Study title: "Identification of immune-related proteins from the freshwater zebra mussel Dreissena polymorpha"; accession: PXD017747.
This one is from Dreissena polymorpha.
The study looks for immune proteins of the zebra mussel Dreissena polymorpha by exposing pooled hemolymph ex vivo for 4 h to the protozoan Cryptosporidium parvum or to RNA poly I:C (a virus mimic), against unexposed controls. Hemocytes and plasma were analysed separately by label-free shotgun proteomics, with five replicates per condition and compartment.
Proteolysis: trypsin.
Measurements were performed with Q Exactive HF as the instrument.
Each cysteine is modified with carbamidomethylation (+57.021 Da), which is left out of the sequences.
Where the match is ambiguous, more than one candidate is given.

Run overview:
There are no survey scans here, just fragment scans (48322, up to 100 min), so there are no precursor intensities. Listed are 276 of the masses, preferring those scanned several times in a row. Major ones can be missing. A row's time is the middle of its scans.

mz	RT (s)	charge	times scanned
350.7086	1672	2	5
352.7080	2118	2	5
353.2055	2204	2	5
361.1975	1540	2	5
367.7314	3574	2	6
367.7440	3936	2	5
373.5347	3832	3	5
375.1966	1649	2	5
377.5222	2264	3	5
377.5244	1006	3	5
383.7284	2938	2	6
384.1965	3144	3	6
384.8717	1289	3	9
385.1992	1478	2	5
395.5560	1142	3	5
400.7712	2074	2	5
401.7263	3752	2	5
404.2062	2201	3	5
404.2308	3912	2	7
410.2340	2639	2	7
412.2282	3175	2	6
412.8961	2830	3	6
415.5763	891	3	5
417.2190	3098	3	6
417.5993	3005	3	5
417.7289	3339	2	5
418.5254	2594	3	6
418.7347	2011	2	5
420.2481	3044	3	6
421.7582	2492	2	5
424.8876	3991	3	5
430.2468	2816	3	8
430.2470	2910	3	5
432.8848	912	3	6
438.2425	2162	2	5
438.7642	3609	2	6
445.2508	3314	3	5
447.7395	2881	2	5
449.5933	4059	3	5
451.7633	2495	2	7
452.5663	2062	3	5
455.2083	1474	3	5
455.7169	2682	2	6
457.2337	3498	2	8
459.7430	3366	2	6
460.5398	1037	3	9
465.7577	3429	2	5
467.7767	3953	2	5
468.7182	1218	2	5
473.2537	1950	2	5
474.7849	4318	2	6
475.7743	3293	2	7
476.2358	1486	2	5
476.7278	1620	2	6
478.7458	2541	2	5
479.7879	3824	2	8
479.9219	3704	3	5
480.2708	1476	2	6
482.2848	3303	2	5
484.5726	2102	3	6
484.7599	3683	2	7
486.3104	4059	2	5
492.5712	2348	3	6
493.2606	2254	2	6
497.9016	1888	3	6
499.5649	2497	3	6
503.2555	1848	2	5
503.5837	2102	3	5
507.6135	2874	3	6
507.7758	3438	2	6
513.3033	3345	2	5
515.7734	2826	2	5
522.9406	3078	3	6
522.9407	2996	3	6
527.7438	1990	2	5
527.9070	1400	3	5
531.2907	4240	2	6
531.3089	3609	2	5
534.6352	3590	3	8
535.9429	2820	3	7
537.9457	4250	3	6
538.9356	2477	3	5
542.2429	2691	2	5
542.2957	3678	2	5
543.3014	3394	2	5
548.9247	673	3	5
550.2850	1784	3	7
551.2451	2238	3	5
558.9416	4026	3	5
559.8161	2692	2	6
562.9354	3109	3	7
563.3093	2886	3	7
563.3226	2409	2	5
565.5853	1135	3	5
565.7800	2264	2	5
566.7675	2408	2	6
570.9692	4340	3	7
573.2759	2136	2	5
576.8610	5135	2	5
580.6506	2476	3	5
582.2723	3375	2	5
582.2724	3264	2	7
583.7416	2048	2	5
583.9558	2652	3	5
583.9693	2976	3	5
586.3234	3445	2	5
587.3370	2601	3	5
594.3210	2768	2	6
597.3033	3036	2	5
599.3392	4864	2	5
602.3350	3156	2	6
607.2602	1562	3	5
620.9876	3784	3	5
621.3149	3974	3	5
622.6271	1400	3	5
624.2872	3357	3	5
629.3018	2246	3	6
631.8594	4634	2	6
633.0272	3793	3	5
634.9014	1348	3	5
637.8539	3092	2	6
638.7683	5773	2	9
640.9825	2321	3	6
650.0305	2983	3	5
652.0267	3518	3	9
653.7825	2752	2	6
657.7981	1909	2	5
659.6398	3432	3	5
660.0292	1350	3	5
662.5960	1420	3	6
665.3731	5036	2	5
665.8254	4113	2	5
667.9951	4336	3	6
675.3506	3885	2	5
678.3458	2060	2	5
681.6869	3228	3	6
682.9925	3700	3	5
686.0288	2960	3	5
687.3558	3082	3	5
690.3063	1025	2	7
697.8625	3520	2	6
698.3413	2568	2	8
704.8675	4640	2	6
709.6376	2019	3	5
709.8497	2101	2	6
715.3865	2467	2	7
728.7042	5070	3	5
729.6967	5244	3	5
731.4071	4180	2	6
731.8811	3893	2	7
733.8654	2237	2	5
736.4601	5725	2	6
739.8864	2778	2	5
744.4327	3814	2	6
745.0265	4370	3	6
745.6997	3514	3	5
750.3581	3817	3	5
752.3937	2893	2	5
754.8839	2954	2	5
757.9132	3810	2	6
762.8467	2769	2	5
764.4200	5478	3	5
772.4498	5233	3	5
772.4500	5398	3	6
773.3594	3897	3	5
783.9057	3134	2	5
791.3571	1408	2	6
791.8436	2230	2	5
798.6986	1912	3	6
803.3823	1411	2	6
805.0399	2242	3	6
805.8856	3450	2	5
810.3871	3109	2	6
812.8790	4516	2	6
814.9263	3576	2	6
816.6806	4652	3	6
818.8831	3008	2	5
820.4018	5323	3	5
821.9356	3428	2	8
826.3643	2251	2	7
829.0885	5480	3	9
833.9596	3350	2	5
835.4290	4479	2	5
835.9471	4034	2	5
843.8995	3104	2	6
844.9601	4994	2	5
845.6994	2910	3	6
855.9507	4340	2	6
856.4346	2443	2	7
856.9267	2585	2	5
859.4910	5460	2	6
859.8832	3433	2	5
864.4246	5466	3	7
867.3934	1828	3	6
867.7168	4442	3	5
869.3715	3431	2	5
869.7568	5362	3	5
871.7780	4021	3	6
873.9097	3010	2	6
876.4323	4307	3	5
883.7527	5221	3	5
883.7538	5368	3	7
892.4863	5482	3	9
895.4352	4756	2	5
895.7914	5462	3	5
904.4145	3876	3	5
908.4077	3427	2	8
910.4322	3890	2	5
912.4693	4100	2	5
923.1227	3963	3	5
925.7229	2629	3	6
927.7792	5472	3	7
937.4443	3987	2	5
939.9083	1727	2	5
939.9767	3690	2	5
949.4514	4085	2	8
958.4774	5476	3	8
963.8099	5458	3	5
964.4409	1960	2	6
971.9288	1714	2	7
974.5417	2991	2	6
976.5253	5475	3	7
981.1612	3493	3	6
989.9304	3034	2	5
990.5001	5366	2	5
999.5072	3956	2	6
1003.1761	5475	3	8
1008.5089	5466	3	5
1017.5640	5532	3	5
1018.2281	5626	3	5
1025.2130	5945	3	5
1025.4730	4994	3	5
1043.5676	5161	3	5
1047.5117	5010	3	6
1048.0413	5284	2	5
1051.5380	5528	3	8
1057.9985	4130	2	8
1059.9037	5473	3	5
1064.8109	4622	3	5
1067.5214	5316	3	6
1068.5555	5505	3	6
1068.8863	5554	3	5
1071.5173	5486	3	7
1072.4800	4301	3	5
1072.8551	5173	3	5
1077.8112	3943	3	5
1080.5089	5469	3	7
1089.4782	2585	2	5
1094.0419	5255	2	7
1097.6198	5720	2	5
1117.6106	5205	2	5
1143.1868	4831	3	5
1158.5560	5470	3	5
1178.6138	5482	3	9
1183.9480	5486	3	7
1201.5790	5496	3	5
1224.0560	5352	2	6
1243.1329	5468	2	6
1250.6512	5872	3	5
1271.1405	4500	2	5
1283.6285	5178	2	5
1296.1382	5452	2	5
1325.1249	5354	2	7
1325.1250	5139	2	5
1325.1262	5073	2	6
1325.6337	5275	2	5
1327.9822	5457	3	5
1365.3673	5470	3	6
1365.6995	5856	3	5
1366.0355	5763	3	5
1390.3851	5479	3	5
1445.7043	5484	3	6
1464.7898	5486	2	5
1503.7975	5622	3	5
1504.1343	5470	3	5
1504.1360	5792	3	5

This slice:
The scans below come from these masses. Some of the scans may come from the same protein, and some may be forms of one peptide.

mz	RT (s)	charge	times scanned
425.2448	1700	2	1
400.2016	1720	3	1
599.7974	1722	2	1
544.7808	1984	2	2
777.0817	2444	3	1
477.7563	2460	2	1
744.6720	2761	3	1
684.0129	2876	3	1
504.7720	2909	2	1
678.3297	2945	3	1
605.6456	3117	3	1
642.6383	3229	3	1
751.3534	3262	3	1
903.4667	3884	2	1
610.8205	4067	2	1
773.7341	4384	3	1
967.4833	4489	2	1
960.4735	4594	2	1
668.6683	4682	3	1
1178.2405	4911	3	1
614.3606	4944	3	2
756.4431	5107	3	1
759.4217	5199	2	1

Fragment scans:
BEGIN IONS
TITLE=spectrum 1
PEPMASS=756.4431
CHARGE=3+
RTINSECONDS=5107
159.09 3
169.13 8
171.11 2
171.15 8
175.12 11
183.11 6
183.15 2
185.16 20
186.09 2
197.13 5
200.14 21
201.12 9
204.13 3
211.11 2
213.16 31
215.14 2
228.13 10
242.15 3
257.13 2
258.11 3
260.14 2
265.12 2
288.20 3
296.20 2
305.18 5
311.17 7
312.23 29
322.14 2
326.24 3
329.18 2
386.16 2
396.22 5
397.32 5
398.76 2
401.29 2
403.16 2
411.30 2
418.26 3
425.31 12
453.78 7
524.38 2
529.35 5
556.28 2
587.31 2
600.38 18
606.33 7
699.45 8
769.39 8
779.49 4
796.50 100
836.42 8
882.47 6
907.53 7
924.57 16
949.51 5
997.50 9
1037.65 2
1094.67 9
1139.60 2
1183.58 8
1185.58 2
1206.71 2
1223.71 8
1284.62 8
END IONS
Proposed peptide: VLVLVTYGAQEGLQPVAQILR (prob. 99%)
From: Uncharacterized protein (DPMN_160274, A0A9D4IRH2)
Matched peaks: y1 175.12 | y2 288.20 | y3 401.29 | y4 529.35 | y5 600.38 | y6 699.45 | y7 796.50 | y7^2+ 398.76 | y8 924.57 | y9 1037.65 | y10 1094.67 | y11 1223.71 | b2 213.16 | b3 312.23 | b4 425.31 | b5 524.38 | y8-NH3 907.53 | a2 185.16 | a4 397.32 | internal-PV-CO 169.13 | internal-GL 171.11 | internal-VT-H2O 183.11 | internal-PV 197.13 | internal-VT 201.12 | internal-LQ 242.15 | internal-GAQ 257.13 | internal-QE 258.11 | internal-TY 265.12 | internal-TYG 322.14 | internal-LVL 326.24 | internal-GAQE 386.16 | internal-GLQP 396.22

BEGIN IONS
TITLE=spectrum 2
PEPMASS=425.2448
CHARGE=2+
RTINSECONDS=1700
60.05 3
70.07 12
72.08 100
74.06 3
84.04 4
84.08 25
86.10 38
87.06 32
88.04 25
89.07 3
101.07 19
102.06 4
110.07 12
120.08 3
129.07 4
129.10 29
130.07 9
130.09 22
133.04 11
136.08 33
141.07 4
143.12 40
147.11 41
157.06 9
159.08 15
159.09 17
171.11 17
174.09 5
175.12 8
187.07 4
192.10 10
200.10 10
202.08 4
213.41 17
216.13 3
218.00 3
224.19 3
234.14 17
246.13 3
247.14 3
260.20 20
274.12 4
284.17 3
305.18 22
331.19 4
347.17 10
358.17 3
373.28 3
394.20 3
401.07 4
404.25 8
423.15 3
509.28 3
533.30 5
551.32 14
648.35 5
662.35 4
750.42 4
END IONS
Proposed peptide: VAQFVASK (prob. 99%)
From: Uncharacterized protein (DPMN_160274, A0A9D4IRH2)
Matched peaks: y1 147.11 | y2 234.14 | y3 305.18 | y4 404.25 | y5 551.32 | y7 750.42 | b2 171.11 | y1-H2O 129.10 | y1-NH3 130.09 | y2-H2O 216.13 | y5-H2O 533.30 | y6-NH3 662.35 | y6-H2O^2+ 331.19 | a2 143.12 | internal-AS-H2O 141.07 | internal-AS 159.08 | internal-AQ 200.10 | internal-FV 247.14 | internal-AQF 347.17 | immonium S 60.05 | immonium V 72.08 | immonium Q-NH3 84.04 | immonium K-NH3 84.08 | immonium Q 101.07 | immonium F 120.08

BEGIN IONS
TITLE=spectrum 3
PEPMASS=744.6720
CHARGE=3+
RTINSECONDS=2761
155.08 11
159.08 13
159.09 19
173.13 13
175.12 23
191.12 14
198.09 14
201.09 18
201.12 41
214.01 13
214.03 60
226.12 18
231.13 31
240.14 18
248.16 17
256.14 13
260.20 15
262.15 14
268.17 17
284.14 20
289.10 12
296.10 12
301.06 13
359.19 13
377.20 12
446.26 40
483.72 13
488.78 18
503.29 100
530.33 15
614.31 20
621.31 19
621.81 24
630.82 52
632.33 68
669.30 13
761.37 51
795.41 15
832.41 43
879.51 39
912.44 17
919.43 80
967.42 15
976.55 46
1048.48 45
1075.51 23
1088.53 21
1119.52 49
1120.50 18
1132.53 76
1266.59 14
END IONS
Proposed peptide: EKHPWCQFAESAEEGPTTK (prob. 99%)
From: Beta-ureidopropionase (DPMN_001585, A0A9D4RQZ1)
Matched peaks: y2 248.16 | y4 446.26 | y5 503.29 | y6 632.33 | y7 761.37 | y8 832.41 | y9 919.43 | y10 1048.48 | y11 1119.52 | y12 1266.59 | b7^2+ 483.72 | y6-H2O 614.31 | b2-H2O 240.14 | b3-H2O 377.20 | internal-GP 155.08 | internal-SA 159.08 | internal-AE 201.09 | internal-PW-CO 256.14 | internal-PW 284.14 | internal-CQ 289.10 | immonium W 159.09

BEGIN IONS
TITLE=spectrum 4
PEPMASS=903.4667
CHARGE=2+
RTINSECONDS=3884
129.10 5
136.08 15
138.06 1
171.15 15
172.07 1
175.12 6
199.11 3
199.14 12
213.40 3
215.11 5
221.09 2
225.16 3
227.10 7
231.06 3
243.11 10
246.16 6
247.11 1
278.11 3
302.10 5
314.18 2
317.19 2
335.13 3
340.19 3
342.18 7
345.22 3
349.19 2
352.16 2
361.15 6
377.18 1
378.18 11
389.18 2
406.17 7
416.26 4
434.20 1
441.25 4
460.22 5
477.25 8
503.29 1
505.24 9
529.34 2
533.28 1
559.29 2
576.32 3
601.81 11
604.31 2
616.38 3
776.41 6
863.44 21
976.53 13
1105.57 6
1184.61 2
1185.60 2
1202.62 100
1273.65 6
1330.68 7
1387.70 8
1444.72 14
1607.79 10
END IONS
Proposed peptide: VVYGGGAPEISCSLAVAR (prob. 99%)
From: T-complex protein 1 subunit epsilon (DPMN_078867, A0A9D3YRZ6)
Matched peaks: y1 175.12 | y2 246.16 | y3 345.22 | y4 416.26 | y5 529.34 | y6 616.38 | y7 776.41 | y8 863.44 | y9 976.53 | y10 1105.57 | y11 1202.62 | y11^2+ 601.81 | y12 1273.65 | y13 1330.68 | y14 1387.70 | y15 1444.72 | y16 1607.79 | b2 199.14 | b6 533.28 | b7 604.31 | y11-H2O 1184.61 | y11-NH3 1185.60 | a2 171.15 | a7 576.32 | internal-GGG 172.07 | internal-PE-CO 199.11 | internal-YG 221.09 | internal-PE 227.10 | internal-GGGA 243.11 | internal-YGG 278.11 | internal-YGGG 335.13 | internal-PEI 340.19 | internal-VYGG 377.18 | immonium Y 136.08

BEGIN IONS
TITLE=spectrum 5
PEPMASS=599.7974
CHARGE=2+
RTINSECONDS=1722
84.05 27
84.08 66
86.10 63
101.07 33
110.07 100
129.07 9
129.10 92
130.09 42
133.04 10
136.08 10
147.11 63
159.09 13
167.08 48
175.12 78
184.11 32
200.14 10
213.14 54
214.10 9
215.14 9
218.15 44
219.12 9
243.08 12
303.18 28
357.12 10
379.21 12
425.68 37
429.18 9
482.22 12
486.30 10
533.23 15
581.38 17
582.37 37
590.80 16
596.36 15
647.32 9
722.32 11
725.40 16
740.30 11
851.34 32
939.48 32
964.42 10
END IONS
Proposed peptide: QMDVEHQIAK (prob. 99%)
From: T-complex protein 1 subunit epsilon (DPMN_078867, A0A9D3YRZ6)
Matched peaks: y1 147.11 | y2 218.15 | y5 596.36 | y6 725.40 | y8 939.48 | b6 740.30 | y1-H2O 129.10 | y1-NH3 130.09 | y2-H2O 200.14 | b2-NH3 243.08 | b3-H2O 357.12 | b7-NH3 851.34 | b7-H2O^2+ 425.68 | b8-NH3 964.42 | b8-H2O^2+ 482.22 | a1 101.07 | prec-H2O^2+ 590.80 | immonium E-H2O 84.05 | immonium K-NH3 84.08 | immonium L/I 86.10 | immonium H 110.07

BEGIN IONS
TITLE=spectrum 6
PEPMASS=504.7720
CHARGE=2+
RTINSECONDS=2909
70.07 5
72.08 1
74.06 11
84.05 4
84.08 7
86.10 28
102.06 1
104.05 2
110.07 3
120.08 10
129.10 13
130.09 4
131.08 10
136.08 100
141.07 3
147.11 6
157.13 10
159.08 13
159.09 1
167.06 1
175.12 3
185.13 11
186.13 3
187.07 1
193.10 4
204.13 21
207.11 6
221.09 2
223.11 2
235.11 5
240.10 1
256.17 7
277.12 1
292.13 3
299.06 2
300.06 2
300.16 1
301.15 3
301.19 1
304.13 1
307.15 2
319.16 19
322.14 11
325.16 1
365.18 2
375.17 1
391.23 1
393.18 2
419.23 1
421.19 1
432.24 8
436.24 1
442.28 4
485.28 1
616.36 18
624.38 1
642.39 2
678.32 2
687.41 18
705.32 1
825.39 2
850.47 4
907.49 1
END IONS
Proposed peptide: TGYALAIDGK (prob. 99%)
From: Uncharacterized protein (DPMN_160274, A0A9D4IRH2)
Matched peaks: y1 147.11 | y2 204.13 | y3 319.16 | y4 432.24 | y6 616.36 | y7 687.41 | y8 850.47 | y9 907.49 | b2 159.08 | b3 322.14 | b4 393.18 | y1-H2O 129.10 | y1-NH3 130.09 | y2-H2O 186.13 | y3-H2O 301.15 | y5-H2O 485.28 | b2-H2O 141.07 | b3-H2O 304.13 | b4-H2O 375.17 | a1 74.06 | a2 131.08 | internal-AL-CO 157.13 | internal-AL 185.13 | internal-GY-CO 193.10 | internal-YA-CO 207.11 | internal-GY 221.09 | internal-YA 235.11 | internal-ALA 256.17 | internal-GYA 292.13 | internal-AID 300.16 | internal-YALA 419.23 | immonium K-NH3 84.08 | immonium L/I 86.10 | immonium Y 136.08
Probable second peptide in the scan: RATLLSYGPADSMK [z=3] - y3 365.18 | b4 442.28 | b6 642.39 | y7 705.32

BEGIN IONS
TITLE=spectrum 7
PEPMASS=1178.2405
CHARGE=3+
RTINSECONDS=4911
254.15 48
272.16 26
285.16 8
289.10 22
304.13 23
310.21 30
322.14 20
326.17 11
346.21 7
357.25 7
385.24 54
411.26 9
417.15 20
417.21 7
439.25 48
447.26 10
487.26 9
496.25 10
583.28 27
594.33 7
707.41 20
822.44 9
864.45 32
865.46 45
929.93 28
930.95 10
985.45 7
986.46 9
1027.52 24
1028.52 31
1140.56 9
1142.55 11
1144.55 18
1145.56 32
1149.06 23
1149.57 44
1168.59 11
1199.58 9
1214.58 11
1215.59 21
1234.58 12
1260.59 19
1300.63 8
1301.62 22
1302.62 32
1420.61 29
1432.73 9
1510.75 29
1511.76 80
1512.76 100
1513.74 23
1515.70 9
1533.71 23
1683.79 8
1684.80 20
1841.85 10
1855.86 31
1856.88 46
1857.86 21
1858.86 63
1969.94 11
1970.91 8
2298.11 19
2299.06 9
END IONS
Proposed peptide: YASICQQNGLVPIVEPEVLCDGEHDLFTAQK via the M+2 peak (prob. 85%); anything else (prob. 15%)
From: Fructose-bisphosphate aldolase (DPMN_014595, A0A9D4N9G8)
Matched peaks: y3 346.21 | y4 447.26 | y5 594.33 | y6 707.41 | y7 822.44 | y10 1145.56 | y11 1260.59 | y12 1420.61 | y13 1533.71 | y16 1858.86 | y16^2+ 929.93 | y20^2+ 1149.06 | b3 322.14 | b11 1234.58 | y13-H2O 1515.70 | y16-NH3 1841.85 | y17-NH3 1970.91 | y17-H2O^2+ 985.45 | y20-NH3^2+ 1140.56 | b3-H2O 304.13 | b4-H2O 417.21 | b30-H2O^2+ 1683.79 | internal-ASI-H2O 254.15 | internal-ASI 272.16 | internal-NGL 285.16 | internal-LVP 310.21 | internal-VEP 326.17 | internal-CQQ 417.15 | internal-PIVE 439.25 | y20^2+ isotope 1149.57

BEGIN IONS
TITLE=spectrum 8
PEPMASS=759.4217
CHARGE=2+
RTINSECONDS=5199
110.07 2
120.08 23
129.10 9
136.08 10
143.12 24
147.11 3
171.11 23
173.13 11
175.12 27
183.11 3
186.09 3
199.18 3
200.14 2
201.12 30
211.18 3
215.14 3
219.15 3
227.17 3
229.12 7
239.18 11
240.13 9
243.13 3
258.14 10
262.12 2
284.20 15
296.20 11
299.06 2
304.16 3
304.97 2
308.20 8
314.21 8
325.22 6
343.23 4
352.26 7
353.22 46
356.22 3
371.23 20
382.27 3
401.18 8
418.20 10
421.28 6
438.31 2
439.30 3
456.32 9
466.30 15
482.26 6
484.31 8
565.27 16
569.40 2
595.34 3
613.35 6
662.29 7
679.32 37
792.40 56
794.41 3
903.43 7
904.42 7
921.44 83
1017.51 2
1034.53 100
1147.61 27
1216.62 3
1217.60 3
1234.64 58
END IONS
Proposed peptide: GLISLLELNFNER (prob. 99%)
From: Uncharacterized protein (DPMN_083593, A0A9D4BHU8)
Matched peaks: y1 175.12 | y2 304.16 | y3 418.20 | y4 565.27 | y5 679.32 | y6 792.40 | y7 921.44 | y8 1034.53 | y9 1147.61 | y10 1234.64 | b2 171.11 | b3 284.20 | b4 371.23 | b5 484.31 | y3-NH3 401.18 | y5-NH3 662.29 | y7-H2O 903.43 | y7-NH3 904.42 | y8-NH3 1017.51 | y10-H2O 1216.62 | b4-H2O 353.22 | b5-H2O 466.30 | a2 143.12 | a4 343.23 | a5 456.32 | internal-IS-CO 173.13 | internal-IS-H2O 183.11 | internal-LI-CO 199.18 | internal-IS 201.12 | internal-LE-CO 215.14 | internal-LI 227.17 | internal-LE 243.13 | internal-NF 262.12 | internal-LIS-H2O 296.20 | internal-LIS 314.21 | internal-LLE 356.22 | immonium F 120.08

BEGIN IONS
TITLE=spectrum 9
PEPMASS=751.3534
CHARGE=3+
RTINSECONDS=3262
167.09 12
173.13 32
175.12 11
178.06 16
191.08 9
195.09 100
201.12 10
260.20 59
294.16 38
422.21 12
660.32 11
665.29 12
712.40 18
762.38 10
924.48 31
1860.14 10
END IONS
Proposed peptide: GHVQELATEMDDPDHSLDIK via the M+2 peak (prob. 90%)
From: Uncharacterized protein (DPMN_083593, A0A9D4BHU8)
Matched peaks: y2 260.20 | y6 712.40 | y8 924.48 | b2 195.09 | b3 294.16 | b4 422.21 | a2 167.09 | internal-SL-CO 173.13 | internal-SL 201.12 | internal-PDHSLD 665.29

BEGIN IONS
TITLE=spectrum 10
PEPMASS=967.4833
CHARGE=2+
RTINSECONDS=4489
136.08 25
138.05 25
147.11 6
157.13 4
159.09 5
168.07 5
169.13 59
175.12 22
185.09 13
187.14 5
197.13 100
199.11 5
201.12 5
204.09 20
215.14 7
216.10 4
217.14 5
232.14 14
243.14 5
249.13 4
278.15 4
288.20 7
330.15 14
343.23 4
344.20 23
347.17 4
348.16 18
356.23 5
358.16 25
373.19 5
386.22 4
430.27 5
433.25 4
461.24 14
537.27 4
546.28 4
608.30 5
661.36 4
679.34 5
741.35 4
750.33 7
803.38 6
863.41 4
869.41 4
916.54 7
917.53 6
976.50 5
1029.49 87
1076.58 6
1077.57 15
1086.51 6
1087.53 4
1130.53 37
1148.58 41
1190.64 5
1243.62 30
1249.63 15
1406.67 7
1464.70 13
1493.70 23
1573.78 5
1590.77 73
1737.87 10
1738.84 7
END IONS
Proposed peptide: PVFPSYLTPEQEEELR (prob. 99%)
From: Fructose-bisphosphate aldolase (DPMN_014595, A0A9D4N9G8)
Matched peaks: y1 175.12 | y2 288.20 | y4 546.28 | y6 803.38 | y8 1029.49 | y9 1130.53 | y10 1243.62 | y11 1406.67 | y12 1493.70 | y13 1590.77 | y14^2+ 869.41 | b2 197.13 | b3 344.20 | a2 169.13 | internal-PS 185.09 | internal-LT-CO 187.14 | internal-TP 199.11 | internal-LT 215.14 | internal-PSY-H2O 330.15 | internal-PSY 348.16 | internal-PSYL 461.24 | immonium Y 136.08

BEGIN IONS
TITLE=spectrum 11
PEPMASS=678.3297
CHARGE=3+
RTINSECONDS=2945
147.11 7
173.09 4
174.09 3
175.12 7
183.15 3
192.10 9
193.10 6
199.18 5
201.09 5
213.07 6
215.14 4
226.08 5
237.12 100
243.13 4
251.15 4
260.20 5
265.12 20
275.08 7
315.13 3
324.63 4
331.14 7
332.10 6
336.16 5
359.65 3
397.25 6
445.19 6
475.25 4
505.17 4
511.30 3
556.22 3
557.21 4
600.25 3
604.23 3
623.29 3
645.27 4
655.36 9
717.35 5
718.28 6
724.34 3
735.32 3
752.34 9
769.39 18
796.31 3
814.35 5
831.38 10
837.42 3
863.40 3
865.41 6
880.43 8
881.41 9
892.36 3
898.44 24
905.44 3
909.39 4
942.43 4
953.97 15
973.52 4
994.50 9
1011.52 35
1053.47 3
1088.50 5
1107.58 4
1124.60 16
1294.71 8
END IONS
Proposed peptide: TYAENCGLIIENGSNHLK (prob. 75%); anything else (prob. 25%)
Matched peaks: y1 147.11 | y2 260.20 | y3 397.25 | y4 511.30 | y6 655.36 | y7 769.39 | y8 898.44 | y9 1011.52 | y10 1124.60 | y12 1294.71 | b2 265.12 | b3 336.16 | y8-H2O 880.43 | y8-NH3 881.41 | y9-NH3 994.50 | y10-NH3 1107.58 | a2 237.12 | internal-AE-CO 173.09 | internal-AE 201.09 | internal-IE-CO 215.14 | internal-IE 243.13 | internal-HL 251.15 | internal-NC 275.08 | internal-AEN 315.13 | internal-CGL 331.14 | internal-NCG 332.10 | internal-NCGL 445.19

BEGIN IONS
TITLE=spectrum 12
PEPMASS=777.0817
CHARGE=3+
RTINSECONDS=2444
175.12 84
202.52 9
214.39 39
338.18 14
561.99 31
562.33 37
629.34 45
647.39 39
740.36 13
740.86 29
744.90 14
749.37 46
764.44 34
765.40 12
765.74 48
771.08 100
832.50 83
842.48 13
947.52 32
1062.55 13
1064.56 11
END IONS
Proposed peptide: QSLDSDRPVIRDDGKPVIYR (prob. 90%)
From: Uncharacterized protein (DPMN_083593, A0A9D4BHU8)
Matched peaks: y1 175.12 | y2 338.18 | y5 647.39 | y7 832.50 | y8 947.52 | y9 1062.55 | y13^2+ 764.44 | y14^2+ 842.48 | b13^2+ 749.37 | b13-H2O^2+ 740.36 | b13-NH3^2+ 740.86 | prec-H2O^3+ 771.08

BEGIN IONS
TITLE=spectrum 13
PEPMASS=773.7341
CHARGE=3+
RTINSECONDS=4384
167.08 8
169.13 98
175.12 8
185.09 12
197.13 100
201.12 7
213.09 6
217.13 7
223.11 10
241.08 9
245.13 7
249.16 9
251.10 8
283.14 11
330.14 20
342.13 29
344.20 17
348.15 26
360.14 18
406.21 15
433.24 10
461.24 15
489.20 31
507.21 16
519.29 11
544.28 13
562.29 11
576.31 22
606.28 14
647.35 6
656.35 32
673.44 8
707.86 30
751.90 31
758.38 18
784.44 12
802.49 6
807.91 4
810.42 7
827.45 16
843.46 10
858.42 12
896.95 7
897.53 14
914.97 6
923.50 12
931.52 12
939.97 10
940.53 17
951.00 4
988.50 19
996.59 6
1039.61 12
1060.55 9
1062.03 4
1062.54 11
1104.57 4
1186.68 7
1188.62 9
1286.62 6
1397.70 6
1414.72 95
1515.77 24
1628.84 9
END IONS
Against scan 10, the neutral mass is about 385.23 Da heavier. The peaks in common include that scan's b2 and b3. Moved by the same mass: that scan's y2 to 673.44 (y6 here), y4 to 931.52 (y8 here), y6 to 1188.62 (y10 here), y8 to 1414.72 (y12 here), y9 to 1515.77 (y13 here).
Proposed peptide: PVFPSYLTPEQEEELRSVAK (prob. 99%)
From: Fructose-bisphosphate aldolase (DPMN_014595, A0A9D4N9G8)
Matched peaks: y6 673.44 | y7 802.49 | y8 931.52 | y9 1060.55 | y10 1188.62 | y12 1414.72 | y12^2+ 707.86 | y13 1515.77 | y13^2+ 758.38 | y14 1628.84 | y16^2+ 939.97 | y17^2+ 988.50 | y18^2+ 1062.03 | b2 197.13 | b3 344.20 | y2-NH3 201.12 | y12-NH3 1397.70 | a2 169.13 | internal-PS-H2O 167.08 | internal-PS 185.09 | internal-FP-CO 217.13 | internal-SY-CO 223.11 | internal-FP 245.13 | internal-SY 251.10 | internal-PSY-H2O 330.14 | internal-PSY 348.15 | internal-PSYL 461.24 | internal-PSYLT 562.29

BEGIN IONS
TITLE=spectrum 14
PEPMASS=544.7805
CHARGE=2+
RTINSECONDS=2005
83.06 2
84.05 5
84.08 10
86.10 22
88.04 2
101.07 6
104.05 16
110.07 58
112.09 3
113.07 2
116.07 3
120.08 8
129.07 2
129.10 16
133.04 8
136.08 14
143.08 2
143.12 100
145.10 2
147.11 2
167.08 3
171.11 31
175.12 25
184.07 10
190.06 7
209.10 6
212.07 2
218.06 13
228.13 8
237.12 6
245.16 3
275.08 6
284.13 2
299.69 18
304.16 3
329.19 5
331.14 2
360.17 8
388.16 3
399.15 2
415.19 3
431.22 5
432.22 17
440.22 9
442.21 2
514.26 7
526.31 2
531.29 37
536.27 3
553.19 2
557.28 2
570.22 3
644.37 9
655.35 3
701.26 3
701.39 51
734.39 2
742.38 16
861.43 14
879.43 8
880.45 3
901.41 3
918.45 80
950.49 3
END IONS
Proposed peptide: AVGCGIVQER (prob. 99%)
From: Uncharacterized protein (DPMN_160274, A0A9D4IRH2)
Matched peaks: y1 175.12 | y2 304.16 | y3 432.22 | y4 531.29 | y5 644.37 | y6 701.39 | y7 861.43 | y7^2+ 431.22 | y8 918.45 | b2 171.11 | b3 228.13 | b4 388.16 | y3-NH3 415.19 | a2 143.12 | a4 360.17 | prec-NH3^2+ 536.27 | internal-GC-CO 190.06 | internal-GC 218.06 | internal-GCG 275.08 | internal-CGI 331.14 | immonium E-H2O 84.05 | immonium L/I 86.10 | immonium Q 101.07 | immonium R-NH3 112.09 | immonium C(cam) 133.04

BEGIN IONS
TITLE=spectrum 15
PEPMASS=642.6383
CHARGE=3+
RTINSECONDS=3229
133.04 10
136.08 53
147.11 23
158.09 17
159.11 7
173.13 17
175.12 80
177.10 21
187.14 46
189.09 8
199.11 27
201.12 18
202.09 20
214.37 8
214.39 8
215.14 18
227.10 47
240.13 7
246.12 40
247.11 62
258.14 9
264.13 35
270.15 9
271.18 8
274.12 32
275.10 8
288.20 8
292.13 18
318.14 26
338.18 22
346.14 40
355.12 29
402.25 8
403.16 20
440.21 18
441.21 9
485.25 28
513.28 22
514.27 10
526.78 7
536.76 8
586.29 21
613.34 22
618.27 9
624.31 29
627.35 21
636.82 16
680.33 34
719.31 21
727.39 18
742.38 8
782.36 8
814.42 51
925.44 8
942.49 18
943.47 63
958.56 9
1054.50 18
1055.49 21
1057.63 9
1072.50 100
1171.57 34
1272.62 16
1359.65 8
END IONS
Proposed peptide: QYAGFSTVEESNKFYR (prob. 99%)
From: methylmalonyl-CoA mutase (DPMN_058799, A0A9D4C2V9)
Matched peaks: y1 175.12 | y2 338.18 | y3 485.25 | y4 613.34 | y5 727.39 | y6 814.42 | y7 943.47 | y8 1072.50 | y8^2+ 536.76 | y9 1171.57 | y9^2+ 586.29 | y10 1272.62 | y10^2+ 636.82 | y11 1359.65 | y11^2+ 680.33 | y13^2+ 782.36 | b2 292.13 | y1-NH3 158.09 | y7-H2O 925.44 | y8-H2O 1054.50 | y8-NH3 1055.49 | b2-H2O 274.12 | b2-NH3 275.10 | b3-NH3 346.14 | b4-NH3 403.16 | a2 264.13 | internal-TV-CO 173.13 | internal-ST 189.09 | internal-TV 201.12 | immonium Y 136.08

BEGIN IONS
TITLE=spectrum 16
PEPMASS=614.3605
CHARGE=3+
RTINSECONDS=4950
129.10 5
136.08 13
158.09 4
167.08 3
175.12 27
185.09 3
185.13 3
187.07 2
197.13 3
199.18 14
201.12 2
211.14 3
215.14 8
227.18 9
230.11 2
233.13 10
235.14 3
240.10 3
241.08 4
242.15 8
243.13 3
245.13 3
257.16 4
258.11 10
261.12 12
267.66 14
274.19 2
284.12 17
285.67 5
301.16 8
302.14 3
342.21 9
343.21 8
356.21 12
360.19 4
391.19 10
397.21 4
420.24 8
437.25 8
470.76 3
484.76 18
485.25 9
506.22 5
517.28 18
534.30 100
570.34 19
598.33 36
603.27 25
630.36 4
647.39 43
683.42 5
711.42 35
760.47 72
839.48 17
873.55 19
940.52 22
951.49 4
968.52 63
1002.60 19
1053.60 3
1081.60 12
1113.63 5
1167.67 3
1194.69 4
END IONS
Proposed peptide: GSRPSILQEILLPYVR (prob. 99%)
From: Uncharacterized protein (DPMN_160274, A0A9D4IRH2)
Matched peaks: y1 175.12 | y2 274.19 | y3 437.25 | y4 534.30 | y4^2+ 267.66 | y5 647.39 | y6 760.47 | y7 873.55 | y8 1002.60 | b3 301.16 | b6 598.33 | b7 711.42 | b7^2+ 356.21 | b8 839.48 | b8^2+ 420.24 | b9 968.52 | b9^2+ 484.76 | b10 1081.60 | b11 1194.69 | y1-NH3 158.09 | y2-NH3 257.16 | y4-NH3 517.28 | y5-NH3 630.36 | y9-NH3 1113.63 | b9-NH3 951.49 | a6 570.34 | a7 683.42 | a9 940.52 | a10 1053.60 | internal-PS-H2O 167.08 | internal-PS 185.09 | internal-IL-CO 199.18 | internal-SI 201.12 | internal-LP 211.14 | internal-EI-CO 215.14 | internal-IL 227.18 | internal-QE-CO 230.11 | internal-PY-CO 233.13 | internal-QE-H2O 240.10 | internal-LQ 242.15 | internal-EI 243.13 | internal-QE 258.11 | internal-PY 261.12 | internal-PYV 360.19 | immonium Y 136.08

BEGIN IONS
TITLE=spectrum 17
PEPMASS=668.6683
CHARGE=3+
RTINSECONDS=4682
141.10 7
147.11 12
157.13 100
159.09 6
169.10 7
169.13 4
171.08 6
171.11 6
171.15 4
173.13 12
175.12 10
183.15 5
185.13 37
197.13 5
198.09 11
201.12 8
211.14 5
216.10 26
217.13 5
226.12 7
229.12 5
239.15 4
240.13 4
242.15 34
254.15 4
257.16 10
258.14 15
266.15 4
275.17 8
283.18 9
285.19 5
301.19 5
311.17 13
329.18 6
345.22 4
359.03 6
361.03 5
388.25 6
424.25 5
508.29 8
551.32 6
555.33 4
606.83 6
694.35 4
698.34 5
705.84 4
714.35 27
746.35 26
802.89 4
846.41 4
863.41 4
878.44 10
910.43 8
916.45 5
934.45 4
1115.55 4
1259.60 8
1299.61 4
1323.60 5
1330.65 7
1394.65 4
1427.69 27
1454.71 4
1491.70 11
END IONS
Proposed peptide: none found

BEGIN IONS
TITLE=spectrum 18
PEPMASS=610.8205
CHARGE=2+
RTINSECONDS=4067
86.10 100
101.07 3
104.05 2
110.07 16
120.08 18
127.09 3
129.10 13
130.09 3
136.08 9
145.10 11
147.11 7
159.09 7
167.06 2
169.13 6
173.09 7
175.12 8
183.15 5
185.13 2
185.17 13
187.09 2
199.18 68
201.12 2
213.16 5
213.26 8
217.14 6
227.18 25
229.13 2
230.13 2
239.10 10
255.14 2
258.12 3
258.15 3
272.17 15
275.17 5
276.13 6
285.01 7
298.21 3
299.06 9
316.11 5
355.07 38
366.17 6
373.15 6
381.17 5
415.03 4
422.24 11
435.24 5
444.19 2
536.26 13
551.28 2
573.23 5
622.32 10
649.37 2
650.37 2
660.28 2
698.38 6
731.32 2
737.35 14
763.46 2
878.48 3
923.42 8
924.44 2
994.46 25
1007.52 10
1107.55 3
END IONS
Proposed peptide: IIAWDAEFQK (prob. 99%)
From: Echinoderm microtubule-associated protein-like 2 (DPMN_101980, A0A9D4LKE9)
Matched peaks: y1 147.11 | y2 275.17 | y3 422.24 | y4 551.28 | y5 622.32 | y6 737.35 | y7 923.42 | y8 994.46 | y9 1107.55 | b2 227.18 | b3 298.21 | y1-H2O 129.10 | y1-NH3 130.09 | y2-NH3 258.15 | a2 199.18 | internal-IA 185.13 | internal-FQ 276.13 | internal-DAE 316.11 | internal-AWD 373.15 | internal-AWDA 444.19 | immonium L/I 86.10 | immonium Q 101.07 | immonium F 120.08 | immonium W 159.09

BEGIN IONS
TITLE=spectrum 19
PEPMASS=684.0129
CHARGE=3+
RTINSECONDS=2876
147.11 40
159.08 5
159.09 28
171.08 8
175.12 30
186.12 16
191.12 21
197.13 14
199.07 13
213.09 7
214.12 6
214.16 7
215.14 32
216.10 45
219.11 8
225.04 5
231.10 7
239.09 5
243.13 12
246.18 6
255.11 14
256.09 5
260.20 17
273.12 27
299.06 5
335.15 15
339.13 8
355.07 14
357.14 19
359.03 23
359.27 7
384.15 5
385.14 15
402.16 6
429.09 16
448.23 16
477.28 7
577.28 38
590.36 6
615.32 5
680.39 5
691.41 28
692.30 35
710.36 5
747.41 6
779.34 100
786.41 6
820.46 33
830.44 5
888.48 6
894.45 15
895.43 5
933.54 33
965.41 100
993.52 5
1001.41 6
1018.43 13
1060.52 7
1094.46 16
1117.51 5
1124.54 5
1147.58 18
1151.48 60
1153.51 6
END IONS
Proposed peptide: GTNDMKEQNVLETLSSKR (prob. 99%)
From: T-complex protein 1 subunit epsilon (DPMN_078867, A0A9D3YRZ6)
Matched peaks: y1 175.12 | y4 477.28 | y5 590.36 | y6 691.41 | y7 820.46 | y8 933.54 | b2 159.08 | b3 273.12 | b9 1018.43 | b3-H2O 255.11 | b3-NH3 256.09 | b9-NH3 1001.41

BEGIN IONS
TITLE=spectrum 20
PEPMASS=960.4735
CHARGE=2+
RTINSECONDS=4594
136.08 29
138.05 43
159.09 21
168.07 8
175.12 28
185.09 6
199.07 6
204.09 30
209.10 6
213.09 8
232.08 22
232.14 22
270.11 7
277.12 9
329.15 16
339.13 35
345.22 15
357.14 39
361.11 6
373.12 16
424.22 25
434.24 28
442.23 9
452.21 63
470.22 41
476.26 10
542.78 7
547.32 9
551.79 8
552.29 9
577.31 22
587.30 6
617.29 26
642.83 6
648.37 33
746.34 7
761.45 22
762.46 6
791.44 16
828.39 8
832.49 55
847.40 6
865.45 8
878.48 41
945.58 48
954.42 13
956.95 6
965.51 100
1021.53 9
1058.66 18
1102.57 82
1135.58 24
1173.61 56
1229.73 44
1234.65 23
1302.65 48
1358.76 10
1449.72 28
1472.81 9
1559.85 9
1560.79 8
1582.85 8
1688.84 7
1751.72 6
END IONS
Proposed peptide: ACESNEGNLLALTITASR (prob. 90%)
From: methylmalonyl-CoA mutase (DPMN_058799, A0A9D4C2V9)
Matched peaks: y1 175.12 | y4 434.24 | y5 547.32 | y6 648.37 | y7 761.45 | y8 832.49 | y9 945.58 | y10 1058.66 | y12 1229.73 | y13 1358.76 | y14 1472.81 | y15 1559.85 | b2 232.08 | b3 361.11

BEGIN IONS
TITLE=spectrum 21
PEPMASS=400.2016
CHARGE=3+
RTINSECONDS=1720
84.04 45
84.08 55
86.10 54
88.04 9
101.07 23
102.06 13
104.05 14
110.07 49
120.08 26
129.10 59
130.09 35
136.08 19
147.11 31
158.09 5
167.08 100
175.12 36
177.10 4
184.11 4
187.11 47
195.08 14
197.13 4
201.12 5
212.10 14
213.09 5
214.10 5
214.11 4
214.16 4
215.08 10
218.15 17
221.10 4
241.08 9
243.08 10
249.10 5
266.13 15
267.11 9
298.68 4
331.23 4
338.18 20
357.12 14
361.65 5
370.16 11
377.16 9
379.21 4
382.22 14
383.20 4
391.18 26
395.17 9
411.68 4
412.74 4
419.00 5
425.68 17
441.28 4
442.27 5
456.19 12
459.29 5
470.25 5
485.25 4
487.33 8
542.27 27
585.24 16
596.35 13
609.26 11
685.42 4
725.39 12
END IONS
The same neutral mass as scan 5, at another charge and at about the same time. Shared peaks include scan 5's y1, y2, y5 and y6.
Proposed peptide: QMDVEHQIAK (prob. 99%)
From: T-complex protein 1 subunit epsilon (DPMN_078867, A0A9D3YRZ6)
Matched peaks: y1 147.11 | y2 218.15 | y3 331.23 | y4 459.29 | y5 596.35 | y5^2+ 298.68 | y6 725.39 | y7^2+ 412.74 | y8^2+ 470.25 | y1-H2O 129.10 | y1-NH3 130.09 | y2-NH3 201.12 | y4-NH3 442.27 | b2-NH3 243.08 | b3-H2O 357.12 | b4-H2O 456.19 | b5-H2O 585.24 | b6-H2O^2+ 361.65 | b7-H2O^2+ 425.68 | a1 101.07 | internal-EHQ-H2O 377.16 | internal-HQI 379.21 | internal-EHQ 395.17 | immonium E-H2O 84.04 | immonium K-NH3 84.08 | immonium L/I 86.10 | immonium D 88.04 | immonium E 102.06 | immonium M 104.05 | immonium H 110.07

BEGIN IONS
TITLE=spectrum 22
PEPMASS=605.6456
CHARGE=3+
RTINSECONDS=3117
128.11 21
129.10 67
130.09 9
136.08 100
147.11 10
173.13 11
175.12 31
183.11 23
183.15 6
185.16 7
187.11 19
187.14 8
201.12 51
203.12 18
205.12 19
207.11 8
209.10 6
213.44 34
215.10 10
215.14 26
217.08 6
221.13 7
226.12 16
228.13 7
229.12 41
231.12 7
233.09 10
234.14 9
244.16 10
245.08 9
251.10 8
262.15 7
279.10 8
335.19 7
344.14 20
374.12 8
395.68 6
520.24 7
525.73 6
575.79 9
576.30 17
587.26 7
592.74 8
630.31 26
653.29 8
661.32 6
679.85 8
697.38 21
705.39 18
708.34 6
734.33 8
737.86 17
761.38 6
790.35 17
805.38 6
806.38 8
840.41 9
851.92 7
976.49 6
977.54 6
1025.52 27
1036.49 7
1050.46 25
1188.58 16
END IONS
Proposed peptide: no reliable match

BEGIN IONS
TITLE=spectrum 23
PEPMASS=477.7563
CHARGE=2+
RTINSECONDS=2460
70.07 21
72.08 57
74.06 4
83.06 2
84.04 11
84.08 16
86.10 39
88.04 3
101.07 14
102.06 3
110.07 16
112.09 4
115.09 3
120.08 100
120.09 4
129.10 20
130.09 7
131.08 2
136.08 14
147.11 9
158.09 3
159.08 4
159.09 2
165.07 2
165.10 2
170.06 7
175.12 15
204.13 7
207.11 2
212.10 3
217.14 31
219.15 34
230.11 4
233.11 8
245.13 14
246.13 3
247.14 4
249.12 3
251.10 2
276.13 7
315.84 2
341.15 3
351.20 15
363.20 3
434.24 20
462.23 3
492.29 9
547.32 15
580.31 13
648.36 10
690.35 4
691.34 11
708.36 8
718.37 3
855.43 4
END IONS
Proposed peptide: VFQTQFGK (prob. 99%)
From: Beta-ureidopropionase (DPMN_001585, A0A9D4RQZ1)
Matched peaks: y1 147.11 | y2 204.13 | y3 351.20 | y5 580.31 | y6 708.36 | y7 855.43 | b2 247.14 | y1-H2O 129.10 | y1-NH3 130.09 | y4-NH3 462.23 | y6-H2O 690.35 | y6-NH3 691.34 | a2 219.15 | internal-QT-H2O 212.10 | internal-QT 230.11 | internal-FQ 276.13 | immonium V 72.08 | immonium T 74.06 | immonium Q-NH3 84.04 | immonium K-NH3 84.08 | immonium Q 101.07 | immonium F 120.08
Probable second peptide in the scan: ASFTIATSR [z=2] - b2 159.08 | y1 175.12 | y3 363.20 | y4 434.24 | y5 547.32 | y6 648.36

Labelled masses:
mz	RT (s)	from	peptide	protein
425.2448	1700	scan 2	VAQFVASK	Uncharacterized protein (A0A9D4IRH2)
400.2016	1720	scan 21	QMDVEHQIAK	T-complex protein 1 subunit epsilon (A0A9D3YRZ6)
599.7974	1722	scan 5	QMDVEHQIAK	T-complex protein 1 subunit epsilon (A0A9D3YRZ6)
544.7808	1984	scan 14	AVGCGIVQER	Uncharacterized protein (A0A9D4IRH2)
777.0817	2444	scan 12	QSLDSDRPVIRDDGKPVIYR	Uncharacterized protein (A0A9D4BHU8)
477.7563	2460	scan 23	VFQTQFGK	Beta-ureidopropionase (A0A9D4RQZ1)
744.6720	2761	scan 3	EKHPWCQFAESAEEGPTTK	Beta-ureidopropionase (A0A9D4RQZ1)
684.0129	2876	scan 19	GTNDMKEQNVLETLSSKR	T-complex protein 1 subunit epsilon (A0A9D3YRZ6)
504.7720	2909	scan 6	TGYALAIDGK	Uncharacterized protein (A0A9D4IRH2)
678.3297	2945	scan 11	TYAENCGLIIENGSNHLK (uncertain)	-
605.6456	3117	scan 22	no label	-
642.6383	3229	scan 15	QYAGFSTVEESNKFYR	methylmalonyl-CoA mutase (A0A9D4C2V9)
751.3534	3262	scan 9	GHVQELATEMDDPDHSLDIK via the M+2 peak	Uncharacterized protein (A0A9D4BHU8)
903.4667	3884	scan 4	VVYGGGAPEISCSLAVAR	T-complex protein 1 subunit epsilon (A0A9D3YRZ6)
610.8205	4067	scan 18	IIAWDAEFQK	Echinoderm microtubule-associated protein-like 2 (A0A9D4LKE9)
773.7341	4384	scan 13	PVFPSYLTPEQEEELRSVAK	Fructose-bisphosphate aldolase (A0A9D4N9G8)
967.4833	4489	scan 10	PVFPSYLTPEQEEELR	Fructose-bisphosphate aldolase (A0A9D4N9G8)
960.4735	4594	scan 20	ACESNEGNLLALTITASR	methylmalonyl-CoA mutase (A0A9D4C2V9)
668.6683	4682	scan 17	no label	-
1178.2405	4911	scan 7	YASICQQNGLVPIVEPEVLCDGEHDLFTAQK via the M+2 peak	Fructose-bisphosphate aldolase (A0A9D4N9G8)
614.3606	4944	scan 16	GSRPSILQEILLPYVR	Uncharacterized protein (A0A9D4IRH2)
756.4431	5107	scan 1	VLVLVTYGAQEGLQPVAQILR	Uncharacterized protein (A0A9D4IRH2)
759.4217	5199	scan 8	GLISLLELNFNER	Uncharacterized protein (A0A9D4BHU8)

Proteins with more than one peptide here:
- Scans 1, 2, 6, 14 and 16: 5 peptides of Uncharacterized protein (DPMN_160274, A0A9D4IRH2). These scans cover residues 11-36, 300-307, 316-336 and 906-915 of its 1000 residues.
- Scans 3 and 23: 2 peptides of Beta-ureidopropionase (DPMN_001585, A0A9D4RQZ1). These scans cover residues 130-148 and 219-226 of its 384 residues.
- Scans 4, 5, 19 and 21: 3 peptides of T-complex protein 1 subunit epsilon (DPMN_078867, A0A9D3YRZ6). These scans cover residues 80-89, 418-435 and 497-514 of its 541 residues.
- Scans 7, 10 and 13: 3 peptides of Fructose-bisphosphate aldolase (DPMN_014595, A0A9D4N9G8). These scans cover residues 2-21 and 174-204 of its 365 residues.
- Scans 8, 9 and 12: 3 peptides of Uncharacterized protein (DPMN_083593, A0A9D4BHU8). These scans cover residues 3-22 and 24-56 of its 94 residues.
- Scans 15 and 20: 2 peptides of methylmalonyl-CoA mutase (DPMN_058799, A0A9D4C2V9). These scans cover residues 117-132 and 548-565 of its 759 residues.